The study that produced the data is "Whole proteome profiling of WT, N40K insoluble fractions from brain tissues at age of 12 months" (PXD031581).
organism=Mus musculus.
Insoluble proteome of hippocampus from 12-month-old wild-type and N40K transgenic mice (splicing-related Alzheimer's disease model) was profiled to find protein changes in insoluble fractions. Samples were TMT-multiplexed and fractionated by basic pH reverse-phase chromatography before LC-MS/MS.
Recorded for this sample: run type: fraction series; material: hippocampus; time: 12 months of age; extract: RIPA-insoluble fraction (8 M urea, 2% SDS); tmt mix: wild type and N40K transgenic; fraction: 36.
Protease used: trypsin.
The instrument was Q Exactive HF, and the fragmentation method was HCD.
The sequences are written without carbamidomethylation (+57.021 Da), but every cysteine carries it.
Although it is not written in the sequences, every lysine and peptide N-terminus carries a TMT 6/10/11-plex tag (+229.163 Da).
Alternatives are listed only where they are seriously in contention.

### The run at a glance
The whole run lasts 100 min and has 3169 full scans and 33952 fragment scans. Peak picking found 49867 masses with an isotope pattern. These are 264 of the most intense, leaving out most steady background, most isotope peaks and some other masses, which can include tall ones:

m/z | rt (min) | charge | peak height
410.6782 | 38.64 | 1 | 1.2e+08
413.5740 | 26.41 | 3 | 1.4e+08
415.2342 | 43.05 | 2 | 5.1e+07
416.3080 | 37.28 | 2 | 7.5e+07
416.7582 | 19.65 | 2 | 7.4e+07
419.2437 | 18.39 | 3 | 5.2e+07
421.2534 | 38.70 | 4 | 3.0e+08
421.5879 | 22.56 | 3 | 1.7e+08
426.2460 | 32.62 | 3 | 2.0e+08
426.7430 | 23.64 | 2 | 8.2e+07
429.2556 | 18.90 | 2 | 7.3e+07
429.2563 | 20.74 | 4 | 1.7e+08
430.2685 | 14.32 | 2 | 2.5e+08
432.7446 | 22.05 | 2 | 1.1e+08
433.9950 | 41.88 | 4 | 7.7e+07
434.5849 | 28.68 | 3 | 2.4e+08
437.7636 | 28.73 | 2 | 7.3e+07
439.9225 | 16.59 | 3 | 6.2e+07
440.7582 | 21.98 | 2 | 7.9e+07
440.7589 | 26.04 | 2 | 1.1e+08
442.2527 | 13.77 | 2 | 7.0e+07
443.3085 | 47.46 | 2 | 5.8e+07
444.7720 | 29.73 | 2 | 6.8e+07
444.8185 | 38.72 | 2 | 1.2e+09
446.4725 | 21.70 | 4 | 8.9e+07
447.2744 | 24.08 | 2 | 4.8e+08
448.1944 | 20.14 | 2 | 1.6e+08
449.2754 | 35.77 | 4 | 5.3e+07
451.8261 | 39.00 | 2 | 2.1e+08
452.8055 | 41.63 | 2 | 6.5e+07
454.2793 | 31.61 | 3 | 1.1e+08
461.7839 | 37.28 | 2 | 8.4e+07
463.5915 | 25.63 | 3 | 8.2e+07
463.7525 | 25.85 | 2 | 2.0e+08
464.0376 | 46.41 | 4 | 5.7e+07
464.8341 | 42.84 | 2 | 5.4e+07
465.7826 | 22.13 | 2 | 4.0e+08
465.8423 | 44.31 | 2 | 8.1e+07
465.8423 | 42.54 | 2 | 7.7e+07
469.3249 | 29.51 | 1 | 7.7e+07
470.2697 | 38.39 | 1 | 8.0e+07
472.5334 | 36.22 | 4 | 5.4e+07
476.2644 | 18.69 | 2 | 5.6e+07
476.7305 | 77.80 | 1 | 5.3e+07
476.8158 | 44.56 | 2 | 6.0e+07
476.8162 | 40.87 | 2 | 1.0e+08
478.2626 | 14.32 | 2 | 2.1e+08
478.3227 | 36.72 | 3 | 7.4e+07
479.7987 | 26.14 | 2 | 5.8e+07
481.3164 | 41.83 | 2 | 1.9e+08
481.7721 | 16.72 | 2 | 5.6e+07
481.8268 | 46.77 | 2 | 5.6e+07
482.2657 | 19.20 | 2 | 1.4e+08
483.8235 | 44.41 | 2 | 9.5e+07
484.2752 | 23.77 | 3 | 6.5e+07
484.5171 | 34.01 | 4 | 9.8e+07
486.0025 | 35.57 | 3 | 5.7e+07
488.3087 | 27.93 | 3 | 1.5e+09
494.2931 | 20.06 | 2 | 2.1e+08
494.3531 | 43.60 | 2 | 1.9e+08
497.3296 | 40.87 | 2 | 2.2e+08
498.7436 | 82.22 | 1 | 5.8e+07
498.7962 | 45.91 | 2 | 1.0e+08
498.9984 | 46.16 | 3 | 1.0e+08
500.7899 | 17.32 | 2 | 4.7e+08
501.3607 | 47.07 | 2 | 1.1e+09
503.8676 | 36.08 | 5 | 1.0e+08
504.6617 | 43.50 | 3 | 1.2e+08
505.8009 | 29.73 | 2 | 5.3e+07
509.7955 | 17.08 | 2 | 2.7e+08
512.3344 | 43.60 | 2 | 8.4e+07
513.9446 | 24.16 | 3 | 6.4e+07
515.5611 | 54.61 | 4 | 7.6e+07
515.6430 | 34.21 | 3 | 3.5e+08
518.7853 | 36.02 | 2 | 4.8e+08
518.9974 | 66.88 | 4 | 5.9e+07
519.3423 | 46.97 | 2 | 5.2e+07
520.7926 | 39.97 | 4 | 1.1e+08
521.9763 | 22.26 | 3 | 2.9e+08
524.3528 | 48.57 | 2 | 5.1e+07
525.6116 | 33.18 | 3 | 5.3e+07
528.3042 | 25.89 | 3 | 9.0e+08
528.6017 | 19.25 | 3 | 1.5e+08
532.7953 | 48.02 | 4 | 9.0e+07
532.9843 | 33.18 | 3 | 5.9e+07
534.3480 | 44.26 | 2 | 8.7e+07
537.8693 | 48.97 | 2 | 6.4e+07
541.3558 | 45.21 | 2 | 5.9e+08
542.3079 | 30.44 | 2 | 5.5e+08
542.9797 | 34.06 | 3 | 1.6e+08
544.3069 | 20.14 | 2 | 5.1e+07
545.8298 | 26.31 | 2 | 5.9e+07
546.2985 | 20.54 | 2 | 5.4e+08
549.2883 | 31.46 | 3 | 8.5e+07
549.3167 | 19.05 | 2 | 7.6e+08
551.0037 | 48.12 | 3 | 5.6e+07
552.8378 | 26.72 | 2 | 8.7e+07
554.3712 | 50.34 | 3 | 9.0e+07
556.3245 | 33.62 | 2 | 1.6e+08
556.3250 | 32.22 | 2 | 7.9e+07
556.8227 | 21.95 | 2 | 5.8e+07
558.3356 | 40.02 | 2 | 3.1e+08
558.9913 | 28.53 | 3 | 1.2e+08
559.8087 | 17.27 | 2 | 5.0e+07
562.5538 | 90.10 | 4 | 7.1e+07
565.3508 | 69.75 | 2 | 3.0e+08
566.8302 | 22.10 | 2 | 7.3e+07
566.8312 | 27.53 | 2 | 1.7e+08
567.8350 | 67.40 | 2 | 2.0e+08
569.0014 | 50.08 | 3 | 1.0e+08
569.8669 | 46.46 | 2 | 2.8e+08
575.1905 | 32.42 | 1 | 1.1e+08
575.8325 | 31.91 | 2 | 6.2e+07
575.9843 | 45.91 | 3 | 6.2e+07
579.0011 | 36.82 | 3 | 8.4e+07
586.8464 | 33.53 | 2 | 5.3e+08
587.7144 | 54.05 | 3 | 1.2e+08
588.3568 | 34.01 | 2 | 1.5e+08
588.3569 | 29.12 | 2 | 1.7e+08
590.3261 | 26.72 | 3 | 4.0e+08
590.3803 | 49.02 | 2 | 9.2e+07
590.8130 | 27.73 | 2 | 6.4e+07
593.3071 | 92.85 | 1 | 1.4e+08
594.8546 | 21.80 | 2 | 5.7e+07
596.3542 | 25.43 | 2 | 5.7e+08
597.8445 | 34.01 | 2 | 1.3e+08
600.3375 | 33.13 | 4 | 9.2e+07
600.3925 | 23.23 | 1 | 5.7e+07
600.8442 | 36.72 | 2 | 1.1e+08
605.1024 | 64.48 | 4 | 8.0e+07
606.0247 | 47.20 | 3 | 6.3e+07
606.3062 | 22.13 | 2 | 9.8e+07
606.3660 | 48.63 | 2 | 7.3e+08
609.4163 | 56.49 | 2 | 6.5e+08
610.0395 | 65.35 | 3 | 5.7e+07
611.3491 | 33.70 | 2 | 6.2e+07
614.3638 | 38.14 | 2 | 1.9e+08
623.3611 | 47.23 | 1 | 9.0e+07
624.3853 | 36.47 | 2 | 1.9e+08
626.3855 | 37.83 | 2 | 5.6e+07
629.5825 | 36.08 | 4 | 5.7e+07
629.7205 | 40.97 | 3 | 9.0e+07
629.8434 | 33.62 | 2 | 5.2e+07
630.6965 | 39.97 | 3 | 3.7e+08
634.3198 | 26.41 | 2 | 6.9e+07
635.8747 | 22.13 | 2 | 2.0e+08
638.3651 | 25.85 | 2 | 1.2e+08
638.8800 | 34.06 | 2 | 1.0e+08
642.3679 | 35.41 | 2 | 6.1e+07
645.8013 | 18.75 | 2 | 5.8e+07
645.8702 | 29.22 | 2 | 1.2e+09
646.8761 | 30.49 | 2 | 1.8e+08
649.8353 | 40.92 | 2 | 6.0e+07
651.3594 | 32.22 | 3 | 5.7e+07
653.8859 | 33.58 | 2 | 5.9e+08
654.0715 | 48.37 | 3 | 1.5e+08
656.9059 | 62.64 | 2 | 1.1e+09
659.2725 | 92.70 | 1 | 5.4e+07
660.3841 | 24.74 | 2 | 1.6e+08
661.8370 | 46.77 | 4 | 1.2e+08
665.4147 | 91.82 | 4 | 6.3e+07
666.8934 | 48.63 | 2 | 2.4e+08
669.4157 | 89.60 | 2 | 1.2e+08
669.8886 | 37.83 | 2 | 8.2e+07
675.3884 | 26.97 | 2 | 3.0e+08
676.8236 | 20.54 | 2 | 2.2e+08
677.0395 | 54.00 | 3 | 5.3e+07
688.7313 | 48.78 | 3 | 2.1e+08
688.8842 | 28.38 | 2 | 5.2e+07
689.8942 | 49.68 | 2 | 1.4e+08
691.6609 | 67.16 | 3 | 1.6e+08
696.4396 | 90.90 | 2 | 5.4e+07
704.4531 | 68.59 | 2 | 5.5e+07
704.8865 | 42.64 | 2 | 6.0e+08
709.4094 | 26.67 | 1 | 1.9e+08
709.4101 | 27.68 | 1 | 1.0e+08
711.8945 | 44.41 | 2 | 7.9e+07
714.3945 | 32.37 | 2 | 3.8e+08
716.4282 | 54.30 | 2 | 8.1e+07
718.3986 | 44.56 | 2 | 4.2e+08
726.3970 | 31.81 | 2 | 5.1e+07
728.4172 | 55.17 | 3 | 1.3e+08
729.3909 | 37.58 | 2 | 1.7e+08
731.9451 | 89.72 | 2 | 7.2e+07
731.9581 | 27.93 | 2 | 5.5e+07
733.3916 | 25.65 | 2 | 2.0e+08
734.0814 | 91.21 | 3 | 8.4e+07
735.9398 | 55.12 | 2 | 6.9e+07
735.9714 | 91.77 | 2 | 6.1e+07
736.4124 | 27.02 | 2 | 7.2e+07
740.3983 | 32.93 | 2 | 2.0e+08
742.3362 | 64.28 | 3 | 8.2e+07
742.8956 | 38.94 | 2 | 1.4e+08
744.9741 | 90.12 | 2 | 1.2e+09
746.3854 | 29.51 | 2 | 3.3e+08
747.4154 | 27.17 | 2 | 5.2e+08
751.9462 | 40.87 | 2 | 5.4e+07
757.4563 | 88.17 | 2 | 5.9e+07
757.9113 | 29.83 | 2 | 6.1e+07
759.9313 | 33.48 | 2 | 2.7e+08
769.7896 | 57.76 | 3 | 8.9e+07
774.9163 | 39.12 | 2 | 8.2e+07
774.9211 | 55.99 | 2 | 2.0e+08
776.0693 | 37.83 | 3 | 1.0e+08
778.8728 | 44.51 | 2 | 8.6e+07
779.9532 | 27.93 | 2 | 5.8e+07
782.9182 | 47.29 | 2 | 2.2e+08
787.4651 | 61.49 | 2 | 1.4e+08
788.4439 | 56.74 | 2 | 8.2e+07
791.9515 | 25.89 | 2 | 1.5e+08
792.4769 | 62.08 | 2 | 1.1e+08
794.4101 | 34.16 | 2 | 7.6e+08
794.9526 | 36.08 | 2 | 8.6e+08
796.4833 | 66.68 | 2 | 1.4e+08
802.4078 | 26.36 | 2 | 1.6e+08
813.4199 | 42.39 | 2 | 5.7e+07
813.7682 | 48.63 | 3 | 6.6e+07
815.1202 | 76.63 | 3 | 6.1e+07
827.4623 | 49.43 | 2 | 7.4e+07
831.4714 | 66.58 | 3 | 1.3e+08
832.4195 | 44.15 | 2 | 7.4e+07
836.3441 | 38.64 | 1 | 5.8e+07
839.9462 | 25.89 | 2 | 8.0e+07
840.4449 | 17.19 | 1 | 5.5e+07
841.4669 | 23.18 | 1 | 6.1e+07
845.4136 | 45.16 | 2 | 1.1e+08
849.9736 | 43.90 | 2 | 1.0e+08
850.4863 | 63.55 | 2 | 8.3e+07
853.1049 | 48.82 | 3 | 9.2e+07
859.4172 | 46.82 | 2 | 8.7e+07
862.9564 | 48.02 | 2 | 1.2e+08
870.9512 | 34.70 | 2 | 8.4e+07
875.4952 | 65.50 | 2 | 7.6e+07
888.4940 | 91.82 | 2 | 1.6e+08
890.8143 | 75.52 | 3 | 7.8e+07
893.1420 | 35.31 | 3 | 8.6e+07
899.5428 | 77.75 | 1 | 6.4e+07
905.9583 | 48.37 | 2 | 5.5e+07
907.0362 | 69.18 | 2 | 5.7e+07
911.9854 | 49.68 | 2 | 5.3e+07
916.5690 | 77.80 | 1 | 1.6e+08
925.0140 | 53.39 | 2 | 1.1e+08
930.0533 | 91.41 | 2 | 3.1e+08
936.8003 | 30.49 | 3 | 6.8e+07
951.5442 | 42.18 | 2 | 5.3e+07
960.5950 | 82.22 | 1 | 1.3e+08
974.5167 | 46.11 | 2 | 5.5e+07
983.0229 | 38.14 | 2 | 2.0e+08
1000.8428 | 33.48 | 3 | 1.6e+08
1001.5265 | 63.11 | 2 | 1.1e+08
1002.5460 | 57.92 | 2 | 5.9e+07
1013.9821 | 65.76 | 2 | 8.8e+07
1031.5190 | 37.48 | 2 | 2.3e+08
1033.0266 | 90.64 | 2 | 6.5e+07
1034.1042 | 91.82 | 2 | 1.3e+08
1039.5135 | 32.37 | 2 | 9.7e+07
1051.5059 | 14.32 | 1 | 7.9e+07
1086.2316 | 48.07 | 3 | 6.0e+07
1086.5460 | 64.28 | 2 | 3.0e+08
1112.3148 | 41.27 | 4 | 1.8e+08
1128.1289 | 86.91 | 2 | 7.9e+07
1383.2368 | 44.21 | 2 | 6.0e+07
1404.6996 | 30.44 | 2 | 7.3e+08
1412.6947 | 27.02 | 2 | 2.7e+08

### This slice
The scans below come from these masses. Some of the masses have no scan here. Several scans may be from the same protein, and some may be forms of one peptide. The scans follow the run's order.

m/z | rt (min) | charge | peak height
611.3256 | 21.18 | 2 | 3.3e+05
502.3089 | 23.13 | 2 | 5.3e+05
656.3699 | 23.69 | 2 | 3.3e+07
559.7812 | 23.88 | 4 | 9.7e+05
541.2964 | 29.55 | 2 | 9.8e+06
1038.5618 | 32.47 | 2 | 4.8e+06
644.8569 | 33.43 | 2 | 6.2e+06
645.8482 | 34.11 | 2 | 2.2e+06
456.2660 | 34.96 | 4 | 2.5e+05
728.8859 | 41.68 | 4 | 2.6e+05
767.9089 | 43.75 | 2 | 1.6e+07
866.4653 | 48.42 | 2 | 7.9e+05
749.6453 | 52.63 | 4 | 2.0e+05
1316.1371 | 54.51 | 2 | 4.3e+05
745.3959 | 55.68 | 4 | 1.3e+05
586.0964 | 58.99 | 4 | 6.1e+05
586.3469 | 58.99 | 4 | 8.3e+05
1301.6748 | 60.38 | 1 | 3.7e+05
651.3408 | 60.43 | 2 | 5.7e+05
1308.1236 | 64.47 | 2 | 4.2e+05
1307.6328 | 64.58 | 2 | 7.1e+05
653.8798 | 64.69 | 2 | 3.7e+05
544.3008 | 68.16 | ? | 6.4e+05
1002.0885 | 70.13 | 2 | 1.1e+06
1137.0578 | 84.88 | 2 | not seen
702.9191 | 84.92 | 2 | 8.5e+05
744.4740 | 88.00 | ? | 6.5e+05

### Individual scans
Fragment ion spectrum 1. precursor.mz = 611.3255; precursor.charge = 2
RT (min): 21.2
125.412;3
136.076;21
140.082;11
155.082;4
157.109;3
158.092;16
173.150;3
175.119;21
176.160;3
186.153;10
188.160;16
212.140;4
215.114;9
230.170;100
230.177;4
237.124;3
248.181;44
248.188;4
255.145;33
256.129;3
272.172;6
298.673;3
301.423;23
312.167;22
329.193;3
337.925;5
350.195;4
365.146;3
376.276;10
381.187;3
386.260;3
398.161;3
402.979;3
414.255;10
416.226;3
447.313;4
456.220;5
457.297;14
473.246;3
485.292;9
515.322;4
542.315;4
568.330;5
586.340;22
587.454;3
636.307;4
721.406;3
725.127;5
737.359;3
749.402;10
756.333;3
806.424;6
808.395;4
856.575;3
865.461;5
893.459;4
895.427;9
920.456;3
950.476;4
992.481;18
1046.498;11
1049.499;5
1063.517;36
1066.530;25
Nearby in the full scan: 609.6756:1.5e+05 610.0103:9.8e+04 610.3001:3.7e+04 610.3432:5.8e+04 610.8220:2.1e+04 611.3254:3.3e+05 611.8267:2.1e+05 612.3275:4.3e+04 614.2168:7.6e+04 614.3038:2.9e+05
Annotated peaks: y1 175.12 | y2 272.17 | y3 329.19 | y4 416.23 | y5 473.25 | y5^2 237.12 | y6 636.31 | y7 737.36 | y8 808.40 | y9 895.43 | b2 414.26 | b3 485.29 | b4 586.34 | b5 749.40 | b6 806.42 | b7 893.46 | b8 950.48 | y1-18 157.11 | y1-17 158.09 | y2-17 255.15 | y3-17 312.17 | y5-17 456.22 | b4-18 568.33 | a2 386.26 | a3 457.30 | a5 721.41 | a7 865.46 | internal-YGSG 365.15 | Imm-Y 136.08 | whole tag 230.17
Rank 1: PSATYGSGPR, probability 0.99

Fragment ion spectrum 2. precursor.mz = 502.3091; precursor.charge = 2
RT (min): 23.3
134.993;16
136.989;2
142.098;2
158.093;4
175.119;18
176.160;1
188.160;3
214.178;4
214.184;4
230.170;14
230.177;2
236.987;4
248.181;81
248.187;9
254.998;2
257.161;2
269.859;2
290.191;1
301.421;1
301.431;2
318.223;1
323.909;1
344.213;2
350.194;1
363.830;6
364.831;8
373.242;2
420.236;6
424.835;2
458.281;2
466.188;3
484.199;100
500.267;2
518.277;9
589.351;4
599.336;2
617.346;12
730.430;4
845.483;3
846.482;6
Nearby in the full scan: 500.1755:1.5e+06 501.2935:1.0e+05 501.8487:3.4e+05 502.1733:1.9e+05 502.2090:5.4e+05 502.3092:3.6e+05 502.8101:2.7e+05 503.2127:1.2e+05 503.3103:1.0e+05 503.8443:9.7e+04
Annotated peaks: y1 175.12 | b1 344.21 | b3 518.28 | b4 617.35 | b5 730.43 | y1-17 158.09 | y2-17 257.16 | b3-18 500.27 | b4-18 599.34 | a4 589.35 | whole tag 230.17
Rank 1: NSSVIVR, probability 0.99

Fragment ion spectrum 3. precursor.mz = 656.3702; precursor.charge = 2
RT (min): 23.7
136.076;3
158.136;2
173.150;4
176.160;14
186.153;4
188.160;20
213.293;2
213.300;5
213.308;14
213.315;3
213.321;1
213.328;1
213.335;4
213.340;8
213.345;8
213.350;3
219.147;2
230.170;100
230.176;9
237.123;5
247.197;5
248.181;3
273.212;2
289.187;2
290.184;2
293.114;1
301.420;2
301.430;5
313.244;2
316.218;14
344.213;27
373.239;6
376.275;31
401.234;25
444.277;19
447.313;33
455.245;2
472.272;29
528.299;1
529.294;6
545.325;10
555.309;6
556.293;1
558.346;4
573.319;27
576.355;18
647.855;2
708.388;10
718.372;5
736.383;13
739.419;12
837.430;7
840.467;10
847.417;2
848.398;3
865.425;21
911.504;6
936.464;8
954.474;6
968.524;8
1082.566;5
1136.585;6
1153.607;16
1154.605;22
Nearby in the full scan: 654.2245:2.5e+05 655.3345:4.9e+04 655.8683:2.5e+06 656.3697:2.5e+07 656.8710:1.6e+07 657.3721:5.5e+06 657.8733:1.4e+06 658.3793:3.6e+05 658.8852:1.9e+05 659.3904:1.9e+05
Annotated peaks: y1 376.28 | y2 447.31 | y3 576.36 | y4 739.42 | y5 840.47 | y6 911.50 | y7 968.52 | b1 344.21 | b2 401.23 | b3 472.27 | b4 573.32 | b5 736.38 | b6 865.43 | b7 936.46 | y3-18 558.35 | b3-17 455.25 | b4-18 555.31 | b4-17 556.29 | b5-18 718.37 | b6-18 847.42 | b6-17 848.40 | a1 316.22 | a2 373.24 | a3 444.28 | a4 545.33 | a5 708.39 | a6 837.43 | precursor-17^2 647.86 | internal-YE 293.11 | Imm-Y 136.08 | whole tag 230.17
Rank 1: NGATYEAK, probability 0.99

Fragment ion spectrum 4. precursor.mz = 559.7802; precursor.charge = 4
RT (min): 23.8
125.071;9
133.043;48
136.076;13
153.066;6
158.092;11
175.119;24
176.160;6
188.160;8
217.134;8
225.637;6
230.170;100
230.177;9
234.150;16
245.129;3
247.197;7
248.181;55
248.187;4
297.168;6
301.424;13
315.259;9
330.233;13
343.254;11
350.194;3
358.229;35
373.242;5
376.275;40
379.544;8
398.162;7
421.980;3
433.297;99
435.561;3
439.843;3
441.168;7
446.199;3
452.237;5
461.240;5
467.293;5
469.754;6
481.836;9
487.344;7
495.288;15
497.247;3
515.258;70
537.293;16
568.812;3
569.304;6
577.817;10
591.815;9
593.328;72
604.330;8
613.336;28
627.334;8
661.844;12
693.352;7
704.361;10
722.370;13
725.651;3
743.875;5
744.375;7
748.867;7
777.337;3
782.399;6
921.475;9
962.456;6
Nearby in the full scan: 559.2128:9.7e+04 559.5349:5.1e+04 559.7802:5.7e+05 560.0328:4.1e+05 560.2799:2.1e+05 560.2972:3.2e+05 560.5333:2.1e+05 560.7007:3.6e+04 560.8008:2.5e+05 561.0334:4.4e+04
Annotated peaks: y1 376.28 | y2 433.30 | y3 593.33 | y3^2 297.17 | y4 722.37 | b1 358.23 | b2 495.29 | b5 782.40 | b6^2 469.75 | b8^2 591.82 | b9^2 627.33 | y4-18 704.36 | b6-17 921.48 | b6-17^2 461.24 | b11-18^2 748.87 | a1 330.23 | a2 467.29 | Imm-C(cam) 133.04 | whole tag 230.17
Rank 1: QHTGERPFACTECGK, probability 0.99

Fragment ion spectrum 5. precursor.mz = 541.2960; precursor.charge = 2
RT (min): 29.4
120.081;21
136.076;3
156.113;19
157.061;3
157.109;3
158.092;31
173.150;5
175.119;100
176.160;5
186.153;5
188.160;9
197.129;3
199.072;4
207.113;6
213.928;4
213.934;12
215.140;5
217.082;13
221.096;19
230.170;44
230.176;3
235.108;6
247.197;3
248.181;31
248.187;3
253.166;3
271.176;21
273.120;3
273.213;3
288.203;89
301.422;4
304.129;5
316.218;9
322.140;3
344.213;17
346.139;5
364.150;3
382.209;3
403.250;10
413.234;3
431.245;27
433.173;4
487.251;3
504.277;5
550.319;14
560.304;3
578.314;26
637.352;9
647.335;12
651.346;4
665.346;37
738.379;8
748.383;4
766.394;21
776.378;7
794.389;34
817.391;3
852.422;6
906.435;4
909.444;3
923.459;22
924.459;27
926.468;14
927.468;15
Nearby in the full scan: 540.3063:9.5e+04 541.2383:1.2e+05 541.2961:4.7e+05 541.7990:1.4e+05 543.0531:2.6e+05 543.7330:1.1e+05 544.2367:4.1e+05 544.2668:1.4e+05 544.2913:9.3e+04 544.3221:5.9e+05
Annotated peaks: y1 175.12 | y2 288.20 | y4 504.28 | y5 651.35 | y6 738.38 | b1 344.21 | b2 431.25 | b3 578.31 | b4 665.35 | b5 794.39 | y1-18 157.11 | y1-17 158.09 | y2-17 271.18 | y4-17 487.25 | b2-18 413.23 | b3-18 560.30 | b4-18 647.34 | b5-18 776.38 | a1 316.22 | a2 403.25 | a3 550.32 | a4 637.35 | a5 766.39 | internal-SE-18 199.07 | internal-SF-28 207.11 | internal-SE 217.08 | internal-SF 235.11 | internal-SFS-18 304.13 | internal-SFS 322.14 | internal-FSE-18 346.14 | internal-FSE 364.15 | Imm-F 120.08 | whole tag 230.17
Rank 1: NSFSEIR, probability 0.99

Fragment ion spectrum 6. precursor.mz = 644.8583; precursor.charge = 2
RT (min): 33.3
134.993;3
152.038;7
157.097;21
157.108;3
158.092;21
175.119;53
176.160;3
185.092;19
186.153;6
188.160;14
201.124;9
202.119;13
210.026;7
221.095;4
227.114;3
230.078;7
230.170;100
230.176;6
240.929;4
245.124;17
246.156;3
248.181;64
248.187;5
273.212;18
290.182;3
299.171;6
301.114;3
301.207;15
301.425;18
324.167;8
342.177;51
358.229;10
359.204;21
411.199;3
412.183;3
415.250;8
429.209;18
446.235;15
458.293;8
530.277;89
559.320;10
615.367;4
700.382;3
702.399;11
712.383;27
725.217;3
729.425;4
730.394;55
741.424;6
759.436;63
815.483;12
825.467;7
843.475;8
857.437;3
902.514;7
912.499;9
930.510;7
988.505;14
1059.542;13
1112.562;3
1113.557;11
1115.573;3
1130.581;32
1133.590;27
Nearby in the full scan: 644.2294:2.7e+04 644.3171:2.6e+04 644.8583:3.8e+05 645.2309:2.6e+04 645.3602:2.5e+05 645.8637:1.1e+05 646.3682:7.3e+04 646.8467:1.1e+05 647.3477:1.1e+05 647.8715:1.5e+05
Annotated peaks: y1 175.12 | y3 359.20 | y4 446.24 | y5 559.32 | y7 759.44 | y10 988.51 | b1 301.21 | b2 358.23 | b3 415.25 | b4 530.28 | b6 730.39 | b7 843.48 | b8 930.51 | y1-18 157.11 | y1-17 158.09 | y2-17 245.12 | y3-17 342.18 | y4-17 429.21 | y7-18 741.42 | y8-17 857.44 | b6-18 712.38 | b7-18 825.47 | b8-18 912.50 | a1 273.21 | a6 702.40 | a7 815.48 | a8 902.51 | internal-SP-28 157.10 | internal-SP 185.09 | internal-LS 201.12 | internal-GGD 230.08 | whole tag 230.17
Rank 1: AGGDLSLSPSR, probability 0.99

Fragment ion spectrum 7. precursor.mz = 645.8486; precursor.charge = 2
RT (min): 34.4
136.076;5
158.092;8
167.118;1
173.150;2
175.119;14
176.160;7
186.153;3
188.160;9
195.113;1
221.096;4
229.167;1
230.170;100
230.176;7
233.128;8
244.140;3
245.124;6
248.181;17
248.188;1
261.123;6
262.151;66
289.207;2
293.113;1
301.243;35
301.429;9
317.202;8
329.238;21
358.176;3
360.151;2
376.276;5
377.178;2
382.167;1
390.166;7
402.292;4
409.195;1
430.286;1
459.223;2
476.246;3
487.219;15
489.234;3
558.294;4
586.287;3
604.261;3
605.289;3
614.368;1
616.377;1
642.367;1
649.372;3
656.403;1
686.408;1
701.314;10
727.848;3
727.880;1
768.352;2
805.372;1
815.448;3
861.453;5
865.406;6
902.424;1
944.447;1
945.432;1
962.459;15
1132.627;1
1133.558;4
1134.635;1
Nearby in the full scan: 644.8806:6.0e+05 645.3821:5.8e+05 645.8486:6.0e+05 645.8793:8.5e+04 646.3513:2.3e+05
Annotated peaks: y1 175.12 | y2 262.15 | y3 377.18 | y4 476.25 | y5 605.29 | y6 768.35 | y7 865.41 | y8 962.46 | b1 329.24 | b4 686.41 | b5 815.45 | y1-17 158.09 | y2-18 244.14 | y2-17 245.12 | y3-17 360.15 | y4-17 459.22 | y8-18 944.45 | y8-17 945.43 | a1 301.24 | internal-PP-28 167.12 | internal-PP 195.11 | internal-PY-28 233.13 | internal-PY 261.12 | internal-YE 293.11 | internal-PPY 358.18 | internal-PYE 390.17 | internal-PPYE 487.22 | internal-PYEV 489.23 | internal-PPYEV 586.29 | internal-PYEVD 604.26 | internal-PPYEVD 701.31 | Imm-Y 136.08 | whole tag 230.17
Rank 1: VPPYEVDSR, probability 0.99

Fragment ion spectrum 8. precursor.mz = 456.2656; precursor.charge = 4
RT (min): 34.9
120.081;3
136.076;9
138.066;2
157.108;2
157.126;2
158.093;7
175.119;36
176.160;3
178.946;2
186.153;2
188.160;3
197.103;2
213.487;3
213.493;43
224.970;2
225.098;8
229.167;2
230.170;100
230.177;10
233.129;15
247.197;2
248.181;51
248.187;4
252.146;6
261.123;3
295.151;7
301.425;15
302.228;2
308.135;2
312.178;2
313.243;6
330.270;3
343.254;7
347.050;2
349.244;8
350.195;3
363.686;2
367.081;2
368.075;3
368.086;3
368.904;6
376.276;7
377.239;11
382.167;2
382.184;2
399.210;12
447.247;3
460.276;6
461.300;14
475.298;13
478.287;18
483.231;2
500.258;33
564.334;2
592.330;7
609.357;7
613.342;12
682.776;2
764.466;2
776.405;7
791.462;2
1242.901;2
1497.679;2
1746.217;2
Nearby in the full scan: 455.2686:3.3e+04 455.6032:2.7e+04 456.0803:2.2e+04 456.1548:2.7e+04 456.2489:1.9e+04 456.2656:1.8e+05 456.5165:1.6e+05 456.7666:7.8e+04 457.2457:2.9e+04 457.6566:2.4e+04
Annotated peaks: y1 175.12 | y2 312.18 | y3 399.21 | y4 500.26 | y5 613.34 | y6 776.41 | b1 377.24 | b2 478.29 | b3 592.33 | b4^2 475.30 | y1-18 157.11 | y1-17 158.09 | y2-17 295.15 | y3-17 382.18 | y4-17 483.23 | b2-18 460.28 | a1 349.24 | a3 564.33 | Imm-F 120.08 | Imm-Y 136.08 | whole tag 230.17
Rank 1: FTNKPYLTSHR, probability 0.99

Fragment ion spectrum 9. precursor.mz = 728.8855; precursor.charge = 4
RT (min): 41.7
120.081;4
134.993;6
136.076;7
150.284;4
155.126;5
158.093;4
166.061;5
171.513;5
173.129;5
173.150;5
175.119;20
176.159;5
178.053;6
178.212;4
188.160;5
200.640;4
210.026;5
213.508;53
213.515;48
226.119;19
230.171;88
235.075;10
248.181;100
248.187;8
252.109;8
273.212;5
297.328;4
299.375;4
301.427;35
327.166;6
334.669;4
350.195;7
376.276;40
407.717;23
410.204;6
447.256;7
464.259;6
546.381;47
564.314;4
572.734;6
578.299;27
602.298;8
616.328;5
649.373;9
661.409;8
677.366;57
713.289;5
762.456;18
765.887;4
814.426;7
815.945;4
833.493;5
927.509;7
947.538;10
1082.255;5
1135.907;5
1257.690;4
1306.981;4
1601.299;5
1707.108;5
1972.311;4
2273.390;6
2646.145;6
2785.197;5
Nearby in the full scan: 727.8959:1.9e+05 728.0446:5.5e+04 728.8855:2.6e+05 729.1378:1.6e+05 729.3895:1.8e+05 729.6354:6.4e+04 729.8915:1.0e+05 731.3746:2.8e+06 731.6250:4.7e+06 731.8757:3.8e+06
Annotated peaks: y1 376.28 | y3 546.38 | y4 661.41 | y5 762.46 | y6 833.49 | y7 947.54 | b4 578.30 | b5 677.37 | b6 814.43 | b6^2 407.72 | b7 927.51 | b7^2 464.26 | b9^2 602.30 | a5 649.37 | internal-PQT 327.17 | whole tag 230.17
Rank 1: SSSSVHLM[Oxidation]EPQTTVVHNATDGIK, probability 0.99

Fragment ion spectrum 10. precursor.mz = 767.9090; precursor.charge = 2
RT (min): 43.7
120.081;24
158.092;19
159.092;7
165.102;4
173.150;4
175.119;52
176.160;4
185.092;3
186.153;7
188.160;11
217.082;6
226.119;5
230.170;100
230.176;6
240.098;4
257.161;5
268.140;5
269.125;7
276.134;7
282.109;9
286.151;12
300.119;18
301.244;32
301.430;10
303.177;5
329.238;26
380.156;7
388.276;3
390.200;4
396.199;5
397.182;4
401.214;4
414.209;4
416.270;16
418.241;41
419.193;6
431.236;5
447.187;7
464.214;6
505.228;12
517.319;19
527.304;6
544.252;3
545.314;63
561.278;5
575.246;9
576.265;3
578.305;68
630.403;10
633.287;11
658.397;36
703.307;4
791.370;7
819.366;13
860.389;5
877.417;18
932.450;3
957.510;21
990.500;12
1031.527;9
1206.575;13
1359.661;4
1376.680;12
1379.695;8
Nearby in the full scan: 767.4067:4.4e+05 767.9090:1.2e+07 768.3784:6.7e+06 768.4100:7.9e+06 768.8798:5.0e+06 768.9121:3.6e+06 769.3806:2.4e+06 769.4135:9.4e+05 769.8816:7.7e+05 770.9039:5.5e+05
Annotated peaks: y1 175.12 | y2 303.18 | y3 431.24 | y4 578.31 | y7 877.42 | y8 990.50 | y10 1206.58 | b1 329.24 | b2 416.27 | b3 545.31 | b4 658.40 | b7 957.51 | y1-17 158.09 | y2-17 286.15 | y3-17 414.21 | y4-17 561.28 | y7-17 860.39 | b3-18 527.30 | a1 301.24 | a2 388.28 | a3 517.32 | a4 630.40 | internal-PS 185.09 | internal-SE 217.08 | internal-FQ 276.13 | internal-PSD-18 282.11 | internal-PSD 300.12 | internal-PSDF 447.19 | internal-PSDFQ 575.25 | internal-PSDFQQ 703.31 | Imm-F 120.08 | whole tag 230.17
Rank 1: VSELPSDFQQR, probability 0.99

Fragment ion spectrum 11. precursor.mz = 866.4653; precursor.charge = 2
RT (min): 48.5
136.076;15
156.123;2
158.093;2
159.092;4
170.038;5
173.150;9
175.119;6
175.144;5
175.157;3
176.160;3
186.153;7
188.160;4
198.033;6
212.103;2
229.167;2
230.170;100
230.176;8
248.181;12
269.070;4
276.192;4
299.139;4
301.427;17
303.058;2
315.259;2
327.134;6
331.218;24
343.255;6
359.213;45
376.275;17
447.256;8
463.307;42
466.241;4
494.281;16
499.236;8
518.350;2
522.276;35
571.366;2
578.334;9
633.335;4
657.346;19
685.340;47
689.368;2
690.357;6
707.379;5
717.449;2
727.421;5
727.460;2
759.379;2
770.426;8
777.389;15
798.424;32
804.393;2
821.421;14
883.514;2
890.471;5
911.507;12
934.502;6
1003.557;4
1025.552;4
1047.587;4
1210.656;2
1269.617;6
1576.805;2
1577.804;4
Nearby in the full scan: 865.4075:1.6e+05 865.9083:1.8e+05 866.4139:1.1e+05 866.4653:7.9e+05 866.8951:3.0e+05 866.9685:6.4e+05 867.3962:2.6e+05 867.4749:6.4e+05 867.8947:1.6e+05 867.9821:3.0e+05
Annotated peaks: y1 376.28 | y2 463.31 | y3 578.33 | y4 707.38 | y5 821.42 | y6 934.50 | y7 1047.59 | y8 1210.66 | b1 359.21 | b2 522.28 | b3 685.34 | b4 798.42 | b5 911.51 | b6 1025.55 | b8 1269.62 | y4-18 689.37 | y4-17 690.36 | y5-17 804.39 | a1 331.22 | a2 494.28 | a3 657.35 | a4 770.43 | a5 883.51 | internal-YY-28 299.14 | internal-YY 327.13 | Imm-Y 136.08 | whole tag 230.17
Rank 1: EYYLINEDSK, probability 0.99

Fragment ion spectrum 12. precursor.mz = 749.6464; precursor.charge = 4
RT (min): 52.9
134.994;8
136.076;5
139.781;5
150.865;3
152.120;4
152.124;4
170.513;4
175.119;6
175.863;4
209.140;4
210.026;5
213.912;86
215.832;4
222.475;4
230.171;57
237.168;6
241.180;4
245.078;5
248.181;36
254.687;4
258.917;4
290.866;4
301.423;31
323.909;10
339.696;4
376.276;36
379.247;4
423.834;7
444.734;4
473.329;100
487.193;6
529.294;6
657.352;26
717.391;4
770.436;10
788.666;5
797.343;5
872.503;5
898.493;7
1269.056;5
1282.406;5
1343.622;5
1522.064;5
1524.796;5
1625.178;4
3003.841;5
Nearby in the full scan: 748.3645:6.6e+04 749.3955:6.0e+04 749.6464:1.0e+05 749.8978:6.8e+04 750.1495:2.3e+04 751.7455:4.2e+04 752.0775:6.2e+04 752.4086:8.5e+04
Annotated peaks: y1 376.28 | y2 473.33 | y2^2 237.17 | b3 529.29 | b4 657.35 | b5 770.44 | b6 898.49 | internal-HEGY 487.19 | Imm-Y 136.08 | whole tag 230.17
Rank 1: QGNQLQM[Oxidation]QVHEGYHVVDEALPK at M+1, probability 0.85

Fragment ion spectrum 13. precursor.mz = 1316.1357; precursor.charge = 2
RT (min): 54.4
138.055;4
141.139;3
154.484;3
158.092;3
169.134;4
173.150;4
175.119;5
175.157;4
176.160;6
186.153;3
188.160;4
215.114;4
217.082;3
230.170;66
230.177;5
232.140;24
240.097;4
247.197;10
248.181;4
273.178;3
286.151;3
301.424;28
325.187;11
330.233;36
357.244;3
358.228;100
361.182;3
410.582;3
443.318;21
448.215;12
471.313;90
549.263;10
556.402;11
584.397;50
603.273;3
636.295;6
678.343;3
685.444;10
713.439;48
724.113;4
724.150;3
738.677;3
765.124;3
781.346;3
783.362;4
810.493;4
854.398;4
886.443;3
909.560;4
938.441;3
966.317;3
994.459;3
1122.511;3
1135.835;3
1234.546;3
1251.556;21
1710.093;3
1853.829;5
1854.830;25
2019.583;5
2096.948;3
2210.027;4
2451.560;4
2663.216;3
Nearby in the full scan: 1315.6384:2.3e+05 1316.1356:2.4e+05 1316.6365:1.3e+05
Annotated peaks: y1 175.12 | y2 232.14 | y3 361.18 | y4 448.22 | y5 549.26 | y6 636.30 | y7 783.36 | y8 854.40 | b1 358.23 | b2 471.31 | b3 584.40 | b4 713.44 | b5 810.49 | b6 909.56 | y1-17 158.09 | y2-17 215.11 | y10-64 994.46 | y11-64 1122.51 | y12-64 1251.56 | y17-64 1853.83 | a1 330.23 | a2 443.32 | a3 556.40 | a4 685.44 | internal-SE 217.08 | internal-PVQ 325.19 | internal-PVQYD 603.27 | whole tag 230.17 | y17-64 iso1 1854.83
Rank 1: QLIEPVQYDEQGM[Oxidation]AFSTSEGR at M+1, probability 0.95

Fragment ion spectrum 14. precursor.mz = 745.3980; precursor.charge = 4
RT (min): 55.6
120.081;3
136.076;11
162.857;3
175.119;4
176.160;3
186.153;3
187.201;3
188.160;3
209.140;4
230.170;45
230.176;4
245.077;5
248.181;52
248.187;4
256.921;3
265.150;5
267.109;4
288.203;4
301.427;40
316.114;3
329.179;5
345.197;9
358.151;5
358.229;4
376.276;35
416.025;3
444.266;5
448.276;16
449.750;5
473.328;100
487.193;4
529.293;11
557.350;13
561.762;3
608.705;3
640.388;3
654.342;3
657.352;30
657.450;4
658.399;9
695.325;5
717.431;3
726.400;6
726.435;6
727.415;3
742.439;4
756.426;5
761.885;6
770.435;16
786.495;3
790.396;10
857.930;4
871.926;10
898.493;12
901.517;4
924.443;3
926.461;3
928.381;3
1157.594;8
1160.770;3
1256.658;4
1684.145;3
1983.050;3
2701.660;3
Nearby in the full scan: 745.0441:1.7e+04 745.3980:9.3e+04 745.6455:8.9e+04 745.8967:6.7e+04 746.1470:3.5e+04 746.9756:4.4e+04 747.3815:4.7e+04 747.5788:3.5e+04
Annotated peaks: y1 376.28 | y2 473.33 | y4 657.45 | y5 786.50 | y6 901.52 | b1 358.23 | b3 529.29 | b4 657.35 | b5 770.44 | b6 898.49 | b8 1157.59 | b9 1256.66 | b11^2 761.89 | b12^2 790.40 | b13^2 871.93 | a5 742.44 | internal-DE 245.08 | internal-HE 267.11 | internal-DEA 316.11 | internal-GYH 358.15 | internal-HEGY 487.19 | Imm-Y 136.08 | whole tag 230.17
Rank 1: QGNQLQMQVHEGYHVVDEALPK, probability 0.99

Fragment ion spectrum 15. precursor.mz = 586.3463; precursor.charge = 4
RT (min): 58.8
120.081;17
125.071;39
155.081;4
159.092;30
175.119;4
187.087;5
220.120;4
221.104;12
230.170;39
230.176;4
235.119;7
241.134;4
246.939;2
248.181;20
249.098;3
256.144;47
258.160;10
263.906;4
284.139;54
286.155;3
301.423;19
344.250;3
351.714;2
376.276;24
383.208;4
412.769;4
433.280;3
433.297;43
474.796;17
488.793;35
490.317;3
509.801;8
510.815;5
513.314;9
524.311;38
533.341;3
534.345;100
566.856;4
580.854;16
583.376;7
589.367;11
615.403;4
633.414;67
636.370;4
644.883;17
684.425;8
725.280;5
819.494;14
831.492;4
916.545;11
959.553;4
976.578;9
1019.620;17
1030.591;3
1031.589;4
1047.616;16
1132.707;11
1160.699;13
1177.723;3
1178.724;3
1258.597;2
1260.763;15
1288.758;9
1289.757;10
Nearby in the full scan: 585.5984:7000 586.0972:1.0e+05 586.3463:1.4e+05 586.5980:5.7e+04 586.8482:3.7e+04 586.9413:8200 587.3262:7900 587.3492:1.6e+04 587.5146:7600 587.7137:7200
Annotated peaks: y1 376.28 | y2 433.30 | y3 534.35 | y4 633.41 | y5 819.49 | y6 916.55 | b6 976.58 | b6^2 488.79 | b7 1047.62 | b7^2 524.31 | b8 1160.70 | b8^2 580.85 | b9 1288.76 | b9^2 644.88 | y4-18 615.40 | b3-17 583.38 | b4-17 684.43 | b5-17 831.49 | b6-17 959.55 | b7-17 1030.59 | b9-17^2 636.37 | a7 1019.62 | a8 1132.71 | a9 1260.76 | internal-HP 235.12 | internal-PW-28 256.14 | internal-WV-28 258.16 | internal-PW 284.14 | internal-WV 286.16 | internal-PWV 383.21 | Imm-F 120.08 | Imm-W 159.09 | whole tag 230.17 | b7-17 iso1 1031.59 | b9 iso1 1289.76
Rank 1: RLTTFQALQHPWVTGK at M+1, probability 0.99

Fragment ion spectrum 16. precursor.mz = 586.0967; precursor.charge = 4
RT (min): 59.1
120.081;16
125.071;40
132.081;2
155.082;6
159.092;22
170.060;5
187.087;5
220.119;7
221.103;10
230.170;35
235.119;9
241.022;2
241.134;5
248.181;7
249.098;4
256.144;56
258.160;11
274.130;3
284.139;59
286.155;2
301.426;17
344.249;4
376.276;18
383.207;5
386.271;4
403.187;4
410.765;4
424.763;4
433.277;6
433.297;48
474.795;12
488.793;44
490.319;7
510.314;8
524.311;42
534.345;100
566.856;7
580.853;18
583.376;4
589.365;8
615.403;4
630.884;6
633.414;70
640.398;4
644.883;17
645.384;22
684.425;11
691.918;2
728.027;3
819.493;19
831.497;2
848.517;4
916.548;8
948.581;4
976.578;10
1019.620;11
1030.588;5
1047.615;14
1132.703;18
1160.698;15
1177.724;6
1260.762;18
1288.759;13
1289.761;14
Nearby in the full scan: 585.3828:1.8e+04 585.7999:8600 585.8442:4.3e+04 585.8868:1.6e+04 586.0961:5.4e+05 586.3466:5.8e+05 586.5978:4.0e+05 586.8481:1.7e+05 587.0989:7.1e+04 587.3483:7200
Annotated peaks: y1 376.28 | y2 433.30 | y3 534.35 | y4 633.41 | y5 819.49 | y6 916.55 | b1 386.27 | b5 848.52 | b5^2 424.76 | b6 976.58 | b6^2 488.79 | b7 1047.62 | b7^2 524.31 | b8 1160.70 | b8^2 580.85 | b9 1288.76 | b9^2 644.88 | y4-18 615.40 | b3-17 583.38 | b4-17 684.43 | b5-17 831.50 | b7-17 1030.59 | a6 948.58 | a7 1019.62 | a8 1132.70 | a9 1260.76 | internal-HP 235.12 | internal-PW-28 256.14 | internal-WV-28 258.16 | internal-PW 284.14 | internal-WV 286.16 | internal-PWV 383.21 | Imm-F 120.08 | Imm-W 159.09 | whole tag 230.17 | b9^2 iso1 645.38 | b9 iso1 1289.76
Rank 1: RLTTFQALQHPWVTGK, probability 0.99

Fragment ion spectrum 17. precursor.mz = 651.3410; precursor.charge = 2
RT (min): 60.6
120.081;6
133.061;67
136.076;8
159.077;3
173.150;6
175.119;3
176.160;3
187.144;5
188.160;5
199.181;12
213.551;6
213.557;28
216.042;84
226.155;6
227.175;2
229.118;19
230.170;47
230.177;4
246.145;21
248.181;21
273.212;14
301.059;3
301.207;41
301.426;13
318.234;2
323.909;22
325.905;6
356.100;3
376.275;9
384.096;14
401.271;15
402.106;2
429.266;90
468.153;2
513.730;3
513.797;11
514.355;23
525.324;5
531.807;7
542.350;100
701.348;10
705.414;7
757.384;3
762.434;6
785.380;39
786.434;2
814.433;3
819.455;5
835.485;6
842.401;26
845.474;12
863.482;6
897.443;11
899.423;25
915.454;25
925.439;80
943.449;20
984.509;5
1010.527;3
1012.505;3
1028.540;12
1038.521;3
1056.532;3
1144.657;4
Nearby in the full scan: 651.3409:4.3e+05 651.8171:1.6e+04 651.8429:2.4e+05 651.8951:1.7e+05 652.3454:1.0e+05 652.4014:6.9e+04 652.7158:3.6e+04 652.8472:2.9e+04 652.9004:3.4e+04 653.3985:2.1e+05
Annotated peaks: y1 133.06 | y2 246.15 | b1 301.21 | b2 429.27 | b3 542.35 | b4 785.38 | b5 842.40 | b6 943.45 | b7 1056.53 | y2-17 229.12 | b3-17 525.32 | b6-18 925.44 | b7-18 1038.52 | a1 273.21 | a2 401.27 | a3 514.36 | a4 757.38 | a6 915.45 | a7 1028.54 | internal-GT 159.08 | internal-LL-28 199.18 | internal-LL 227.18 | internal-Y[Phospho]G 301.06 | internal-Y[Phospho]GT-18 384.10 | internal-Y[Phospho]GT 402.11 | Imm-Y 136.08 | Imm-Y(ph) 216.04 | whole tag 230.17
Rank 1: AQLY[Phospho]GTLLN, probability 0.85 / AQLYGT[Phospho]LLN, probability 0.05

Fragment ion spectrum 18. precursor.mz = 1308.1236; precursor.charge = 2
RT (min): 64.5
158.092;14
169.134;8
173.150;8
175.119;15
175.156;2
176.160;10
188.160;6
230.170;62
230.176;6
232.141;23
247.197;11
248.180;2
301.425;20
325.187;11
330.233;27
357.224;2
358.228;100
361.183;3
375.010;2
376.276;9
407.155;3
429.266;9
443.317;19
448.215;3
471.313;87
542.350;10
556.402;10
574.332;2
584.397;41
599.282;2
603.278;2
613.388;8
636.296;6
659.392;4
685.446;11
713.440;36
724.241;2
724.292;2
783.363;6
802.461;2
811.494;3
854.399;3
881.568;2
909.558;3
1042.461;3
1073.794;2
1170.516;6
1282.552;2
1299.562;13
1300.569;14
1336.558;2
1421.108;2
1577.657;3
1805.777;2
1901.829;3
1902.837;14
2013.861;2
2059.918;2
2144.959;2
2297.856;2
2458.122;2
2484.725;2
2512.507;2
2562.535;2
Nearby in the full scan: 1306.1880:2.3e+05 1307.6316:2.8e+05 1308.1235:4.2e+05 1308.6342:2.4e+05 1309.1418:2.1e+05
Annotated peaks: y1 175.12 | y2 232.14 | y3 361.18 | y4 448.22 | y6 636.30 | y7 783.36 | y8 854.40 | y10 1042.46 | y11 1170.52 | y12 1299.56 | y14 1577.66 | y16 1805.78 | y19 2144.96 | b1 358.23 | b2 471.31 | b3 584.40 | b4 713.44 | b6 909.56 | y1-17 158.09 | y18-18 2013.86 | a1 330.23 | a2 443.32 | a3 556.40 | a4 685.45 | a6 881.57 | whole tag 230.17 | y12 iso1 1300.57
Rank 1: QLIEPVQ[Deamidated]YDEQGMAFSTSEGR, probability 0.95

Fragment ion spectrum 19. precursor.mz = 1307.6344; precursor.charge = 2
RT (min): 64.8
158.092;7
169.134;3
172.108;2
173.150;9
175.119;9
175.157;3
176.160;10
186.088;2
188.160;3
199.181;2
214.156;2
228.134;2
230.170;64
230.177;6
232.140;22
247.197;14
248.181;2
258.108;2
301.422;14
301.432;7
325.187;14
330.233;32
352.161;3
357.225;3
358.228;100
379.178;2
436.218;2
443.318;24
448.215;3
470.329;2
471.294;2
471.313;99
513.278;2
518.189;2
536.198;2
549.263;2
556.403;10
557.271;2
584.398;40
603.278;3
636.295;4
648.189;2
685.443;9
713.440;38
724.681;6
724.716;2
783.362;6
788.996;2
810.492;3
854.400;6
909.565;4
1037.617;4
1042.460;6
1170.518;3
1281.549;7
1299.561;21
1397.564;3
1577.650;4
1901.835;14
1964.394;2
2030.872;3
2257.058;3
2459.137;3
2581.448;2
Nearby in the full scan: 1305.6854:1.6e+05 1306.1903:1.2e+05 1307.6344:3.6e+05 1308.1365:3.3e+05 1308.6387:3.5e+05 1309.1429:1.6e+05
Against scan 18, this peptide measures about 0.98 Da lighter. The peaks in common include that scan's y4, y6, y7, y8, y10, y11, y12 and y14.
Annotated peaks: y1 175.12 | y2 232.14 | y4 448.22 | y5 549.26 | y6 636.30 | y7 783.36 | y8 854.40 | y10 1042.46 | y11 1170.52 | y12 1299.56 | y14 1577.65 | y17 1901.84 | y18 2030.87 | y20 2257.06 | b1 358.23 | b2 471.31 | b3 584.40 | b4 713.44 | b5 810.49 | b6 909.57 | b7 1037.62 | y1-17 158.09 | y12-18 1281.55 | y13-17 1397.56 | a1 330.23 | a2 443.32 | a3 556.40 | a4 685.44 | internal-QG 186.09 | internal-VQ 228.13 | internal-EQ 258.11 | internal-PVQ 325.19 | internal-QYDE 536.20 | internal-PVQYD 603.28 | whole tag 230.17
Rank 1: QLIEPVQYDEQGMAFSTSEGR, probability 0.99

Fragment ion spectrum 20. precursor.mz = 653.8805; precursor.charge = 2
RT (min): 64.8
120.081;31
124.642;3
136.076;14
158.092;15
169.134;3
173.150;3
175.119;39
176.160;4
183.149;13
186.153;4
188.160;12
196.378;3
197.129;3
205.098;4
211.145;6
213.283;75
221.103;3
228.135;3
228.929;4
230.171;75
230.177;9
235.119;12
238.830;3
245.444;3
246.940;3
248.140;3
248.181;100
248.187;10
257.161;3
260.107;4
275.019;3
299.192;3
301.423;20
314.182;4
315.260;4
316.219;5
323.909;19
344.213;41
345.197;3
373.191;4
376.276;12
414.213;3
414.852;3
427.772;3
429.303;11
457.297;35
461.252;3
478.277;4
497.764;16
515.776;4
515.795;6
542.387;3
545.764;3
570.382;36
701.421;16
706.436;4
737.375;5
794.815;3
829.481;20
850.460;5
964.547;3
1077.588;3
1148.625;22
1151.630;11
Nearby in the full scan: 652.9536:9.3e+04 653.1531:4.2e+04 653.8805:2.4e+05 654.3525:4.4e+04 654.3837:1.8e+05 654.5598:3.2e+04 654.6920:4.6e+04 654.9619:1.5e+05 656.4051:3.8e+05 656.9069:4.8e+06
Annotated peaks: y1 175.12 | y4 478.28 | y6 737.38 | y7 850.46 | b1 344.21 | b2 457.30 | b3 570.38 | b4 701.42 | b5 829.48 | y1-17 158.09 | y2-17 257.16 | y3-17 314.18 | y4-17 461.25 | a1 316.22 | a2 429.30 | a3 542.39 | internal-IMQ 373.19 | Imm-F 120.08 | whole tag 230.17
Rank 1: NIIMQFGVR, probability 0.99

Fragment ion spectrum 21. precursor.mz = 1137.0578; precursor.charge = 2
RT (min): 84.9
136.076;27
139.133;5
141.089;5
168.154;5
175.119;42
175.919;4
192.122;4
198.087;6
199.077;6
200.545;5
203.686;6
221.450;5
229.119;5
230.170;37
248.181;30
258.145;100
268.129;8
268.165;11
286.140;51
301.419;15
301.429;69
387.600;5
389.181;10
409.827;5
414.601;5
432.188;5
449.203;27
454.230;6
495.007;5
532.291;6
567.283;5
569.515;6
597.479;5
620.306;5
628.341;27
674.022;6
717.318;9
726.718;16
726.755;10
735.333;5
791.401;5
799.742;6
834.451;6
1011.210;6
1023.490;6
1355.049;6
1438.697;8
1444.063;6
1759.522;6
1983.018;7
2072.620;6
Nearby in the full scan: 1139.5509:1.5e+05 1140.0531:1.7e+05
Annotated peaks: no assignments
Rank 1: no peptide assigned

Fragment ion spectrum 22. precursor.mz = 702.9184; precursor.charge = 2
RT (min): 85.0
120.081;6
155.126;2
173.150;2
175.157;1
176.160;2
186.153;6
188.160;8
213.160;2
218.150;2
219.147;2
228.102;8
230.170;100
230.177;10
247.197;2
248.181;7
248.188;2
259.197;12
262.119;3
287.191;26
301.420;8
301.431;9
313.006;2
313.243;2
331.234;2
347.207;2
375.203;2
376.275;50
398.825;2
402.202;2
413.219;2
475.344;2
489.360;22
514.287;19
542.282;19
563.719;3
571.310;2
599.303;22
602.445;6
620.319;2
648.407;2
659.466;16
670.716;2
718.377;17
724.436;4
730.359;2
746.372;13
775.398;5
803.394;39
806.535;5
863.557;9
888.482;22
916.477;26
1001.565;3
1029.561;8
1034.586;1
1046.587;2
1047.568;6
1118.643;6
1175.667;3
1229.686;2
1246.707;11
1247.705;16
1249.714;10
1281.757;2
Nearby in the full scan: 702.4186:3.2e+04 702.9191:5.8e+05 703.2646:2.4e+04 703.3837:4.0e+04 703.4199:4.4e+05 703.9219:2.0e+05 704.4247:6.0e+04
Annotated peaks: no assignments
Rank 1: unidentified

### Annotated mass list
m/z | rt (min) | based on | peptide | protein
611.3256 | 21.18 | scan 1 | PSATYGSGPR | Begain
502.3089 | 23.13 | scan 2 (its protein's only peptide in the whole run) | NSSVIVR | Rbbp6 (rests on one peptide)
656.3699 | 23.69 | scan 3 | NGATYEAK | Htra1
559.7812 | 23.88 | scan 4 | QHTGERPFACTECGK | Repin1
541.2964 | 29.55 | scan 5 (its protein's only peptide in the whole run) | NSFSEIR | Cdkl5 (rests on one peptide)
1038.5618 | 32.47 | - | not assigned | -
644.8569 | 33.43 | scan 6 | AGGDLSLSPSR | Begain
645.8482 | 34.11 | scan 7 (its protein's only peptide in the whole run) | VPPYEVDSR | Bcam (rests on one peptide)
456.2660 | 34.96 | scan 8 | FTNKPYLTSHR | Repin1
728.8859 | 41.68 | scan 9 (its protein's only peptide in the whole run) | SSSSVHLM[Oxidation]EPQTTVVHNATDGIK | Camk2g (rests on one peptide)
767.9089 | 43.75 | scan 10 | VSELPSDFQQR | Begain
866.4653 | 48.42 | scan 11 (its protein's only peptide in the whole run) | EYYLINEDSK | Frem2 (rests on one peptide)
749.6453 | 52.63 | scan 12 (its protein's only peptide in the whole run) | QGNQLQM[Oxidation]QVHEGYHVVDEALPK at M+1 | Nbr1 (rests on one peptide)
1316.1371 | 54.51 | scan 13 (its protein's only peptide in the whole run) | QLIEPVQYDEQGM[Oxidation]AFSTSEGR at M+1 | Mrps9 (rests on one peptide)
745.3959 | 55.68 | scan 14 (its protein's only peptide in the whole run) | QGNQLQMQVHEGYHVVDEALPK | Nbr1 (rests on one peptide)
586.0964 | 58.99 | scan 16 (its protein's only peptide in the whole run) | RLTTFQALQHPWVTGK | Camk4 (rests on one peptide)
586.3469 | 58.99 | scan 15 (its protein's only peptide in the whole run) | RLTTFQALQHPWVTGK at M+1 | Camk4 (rests on one peptide)
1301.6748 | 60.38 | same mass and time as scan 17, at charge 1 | AQLY[Phospho]GTLLN (site uncertain) | Begain
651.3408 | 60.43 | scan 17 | AQLY[Phospho]GTLLN (site uncertain) | Begain
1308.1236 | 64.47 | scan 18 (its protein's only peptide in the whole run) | QLIEPVQ[Deamidated]YDEQGMAFSTSEGR | Mrps9 (rests on one peptide)
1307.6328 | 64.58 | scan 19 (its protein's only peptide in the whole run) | QLIEPVQYDEQGMAFSTSEGR | Mrps9 (rests on one peptide)
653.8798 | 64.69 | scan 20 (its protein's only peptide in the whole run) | NIIMQFGVR | Cnot1 (rests on one peptide)
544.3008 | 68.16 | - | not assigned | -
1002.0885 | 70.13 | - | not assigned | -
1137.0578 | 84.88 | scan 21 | not assigned | -
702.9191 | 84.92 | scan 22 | not assigned | -
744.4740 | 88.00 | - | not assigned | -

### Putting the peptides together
- Scans 1, 6, 10 and 17: 4 peptides of Brain-enriched guanylate kinase-associated protein (Begain, Q68EF6). These scans cover residues 143-153, 338-347, 503-513 and 592-600 of its 600 residues.
- Scans 4 and 8: 2 peptides of DNA-binding protein REPIN1 (Repin1, Q5U4E2). These scans cover residues 266-276 and 374-388 of its 545 residues.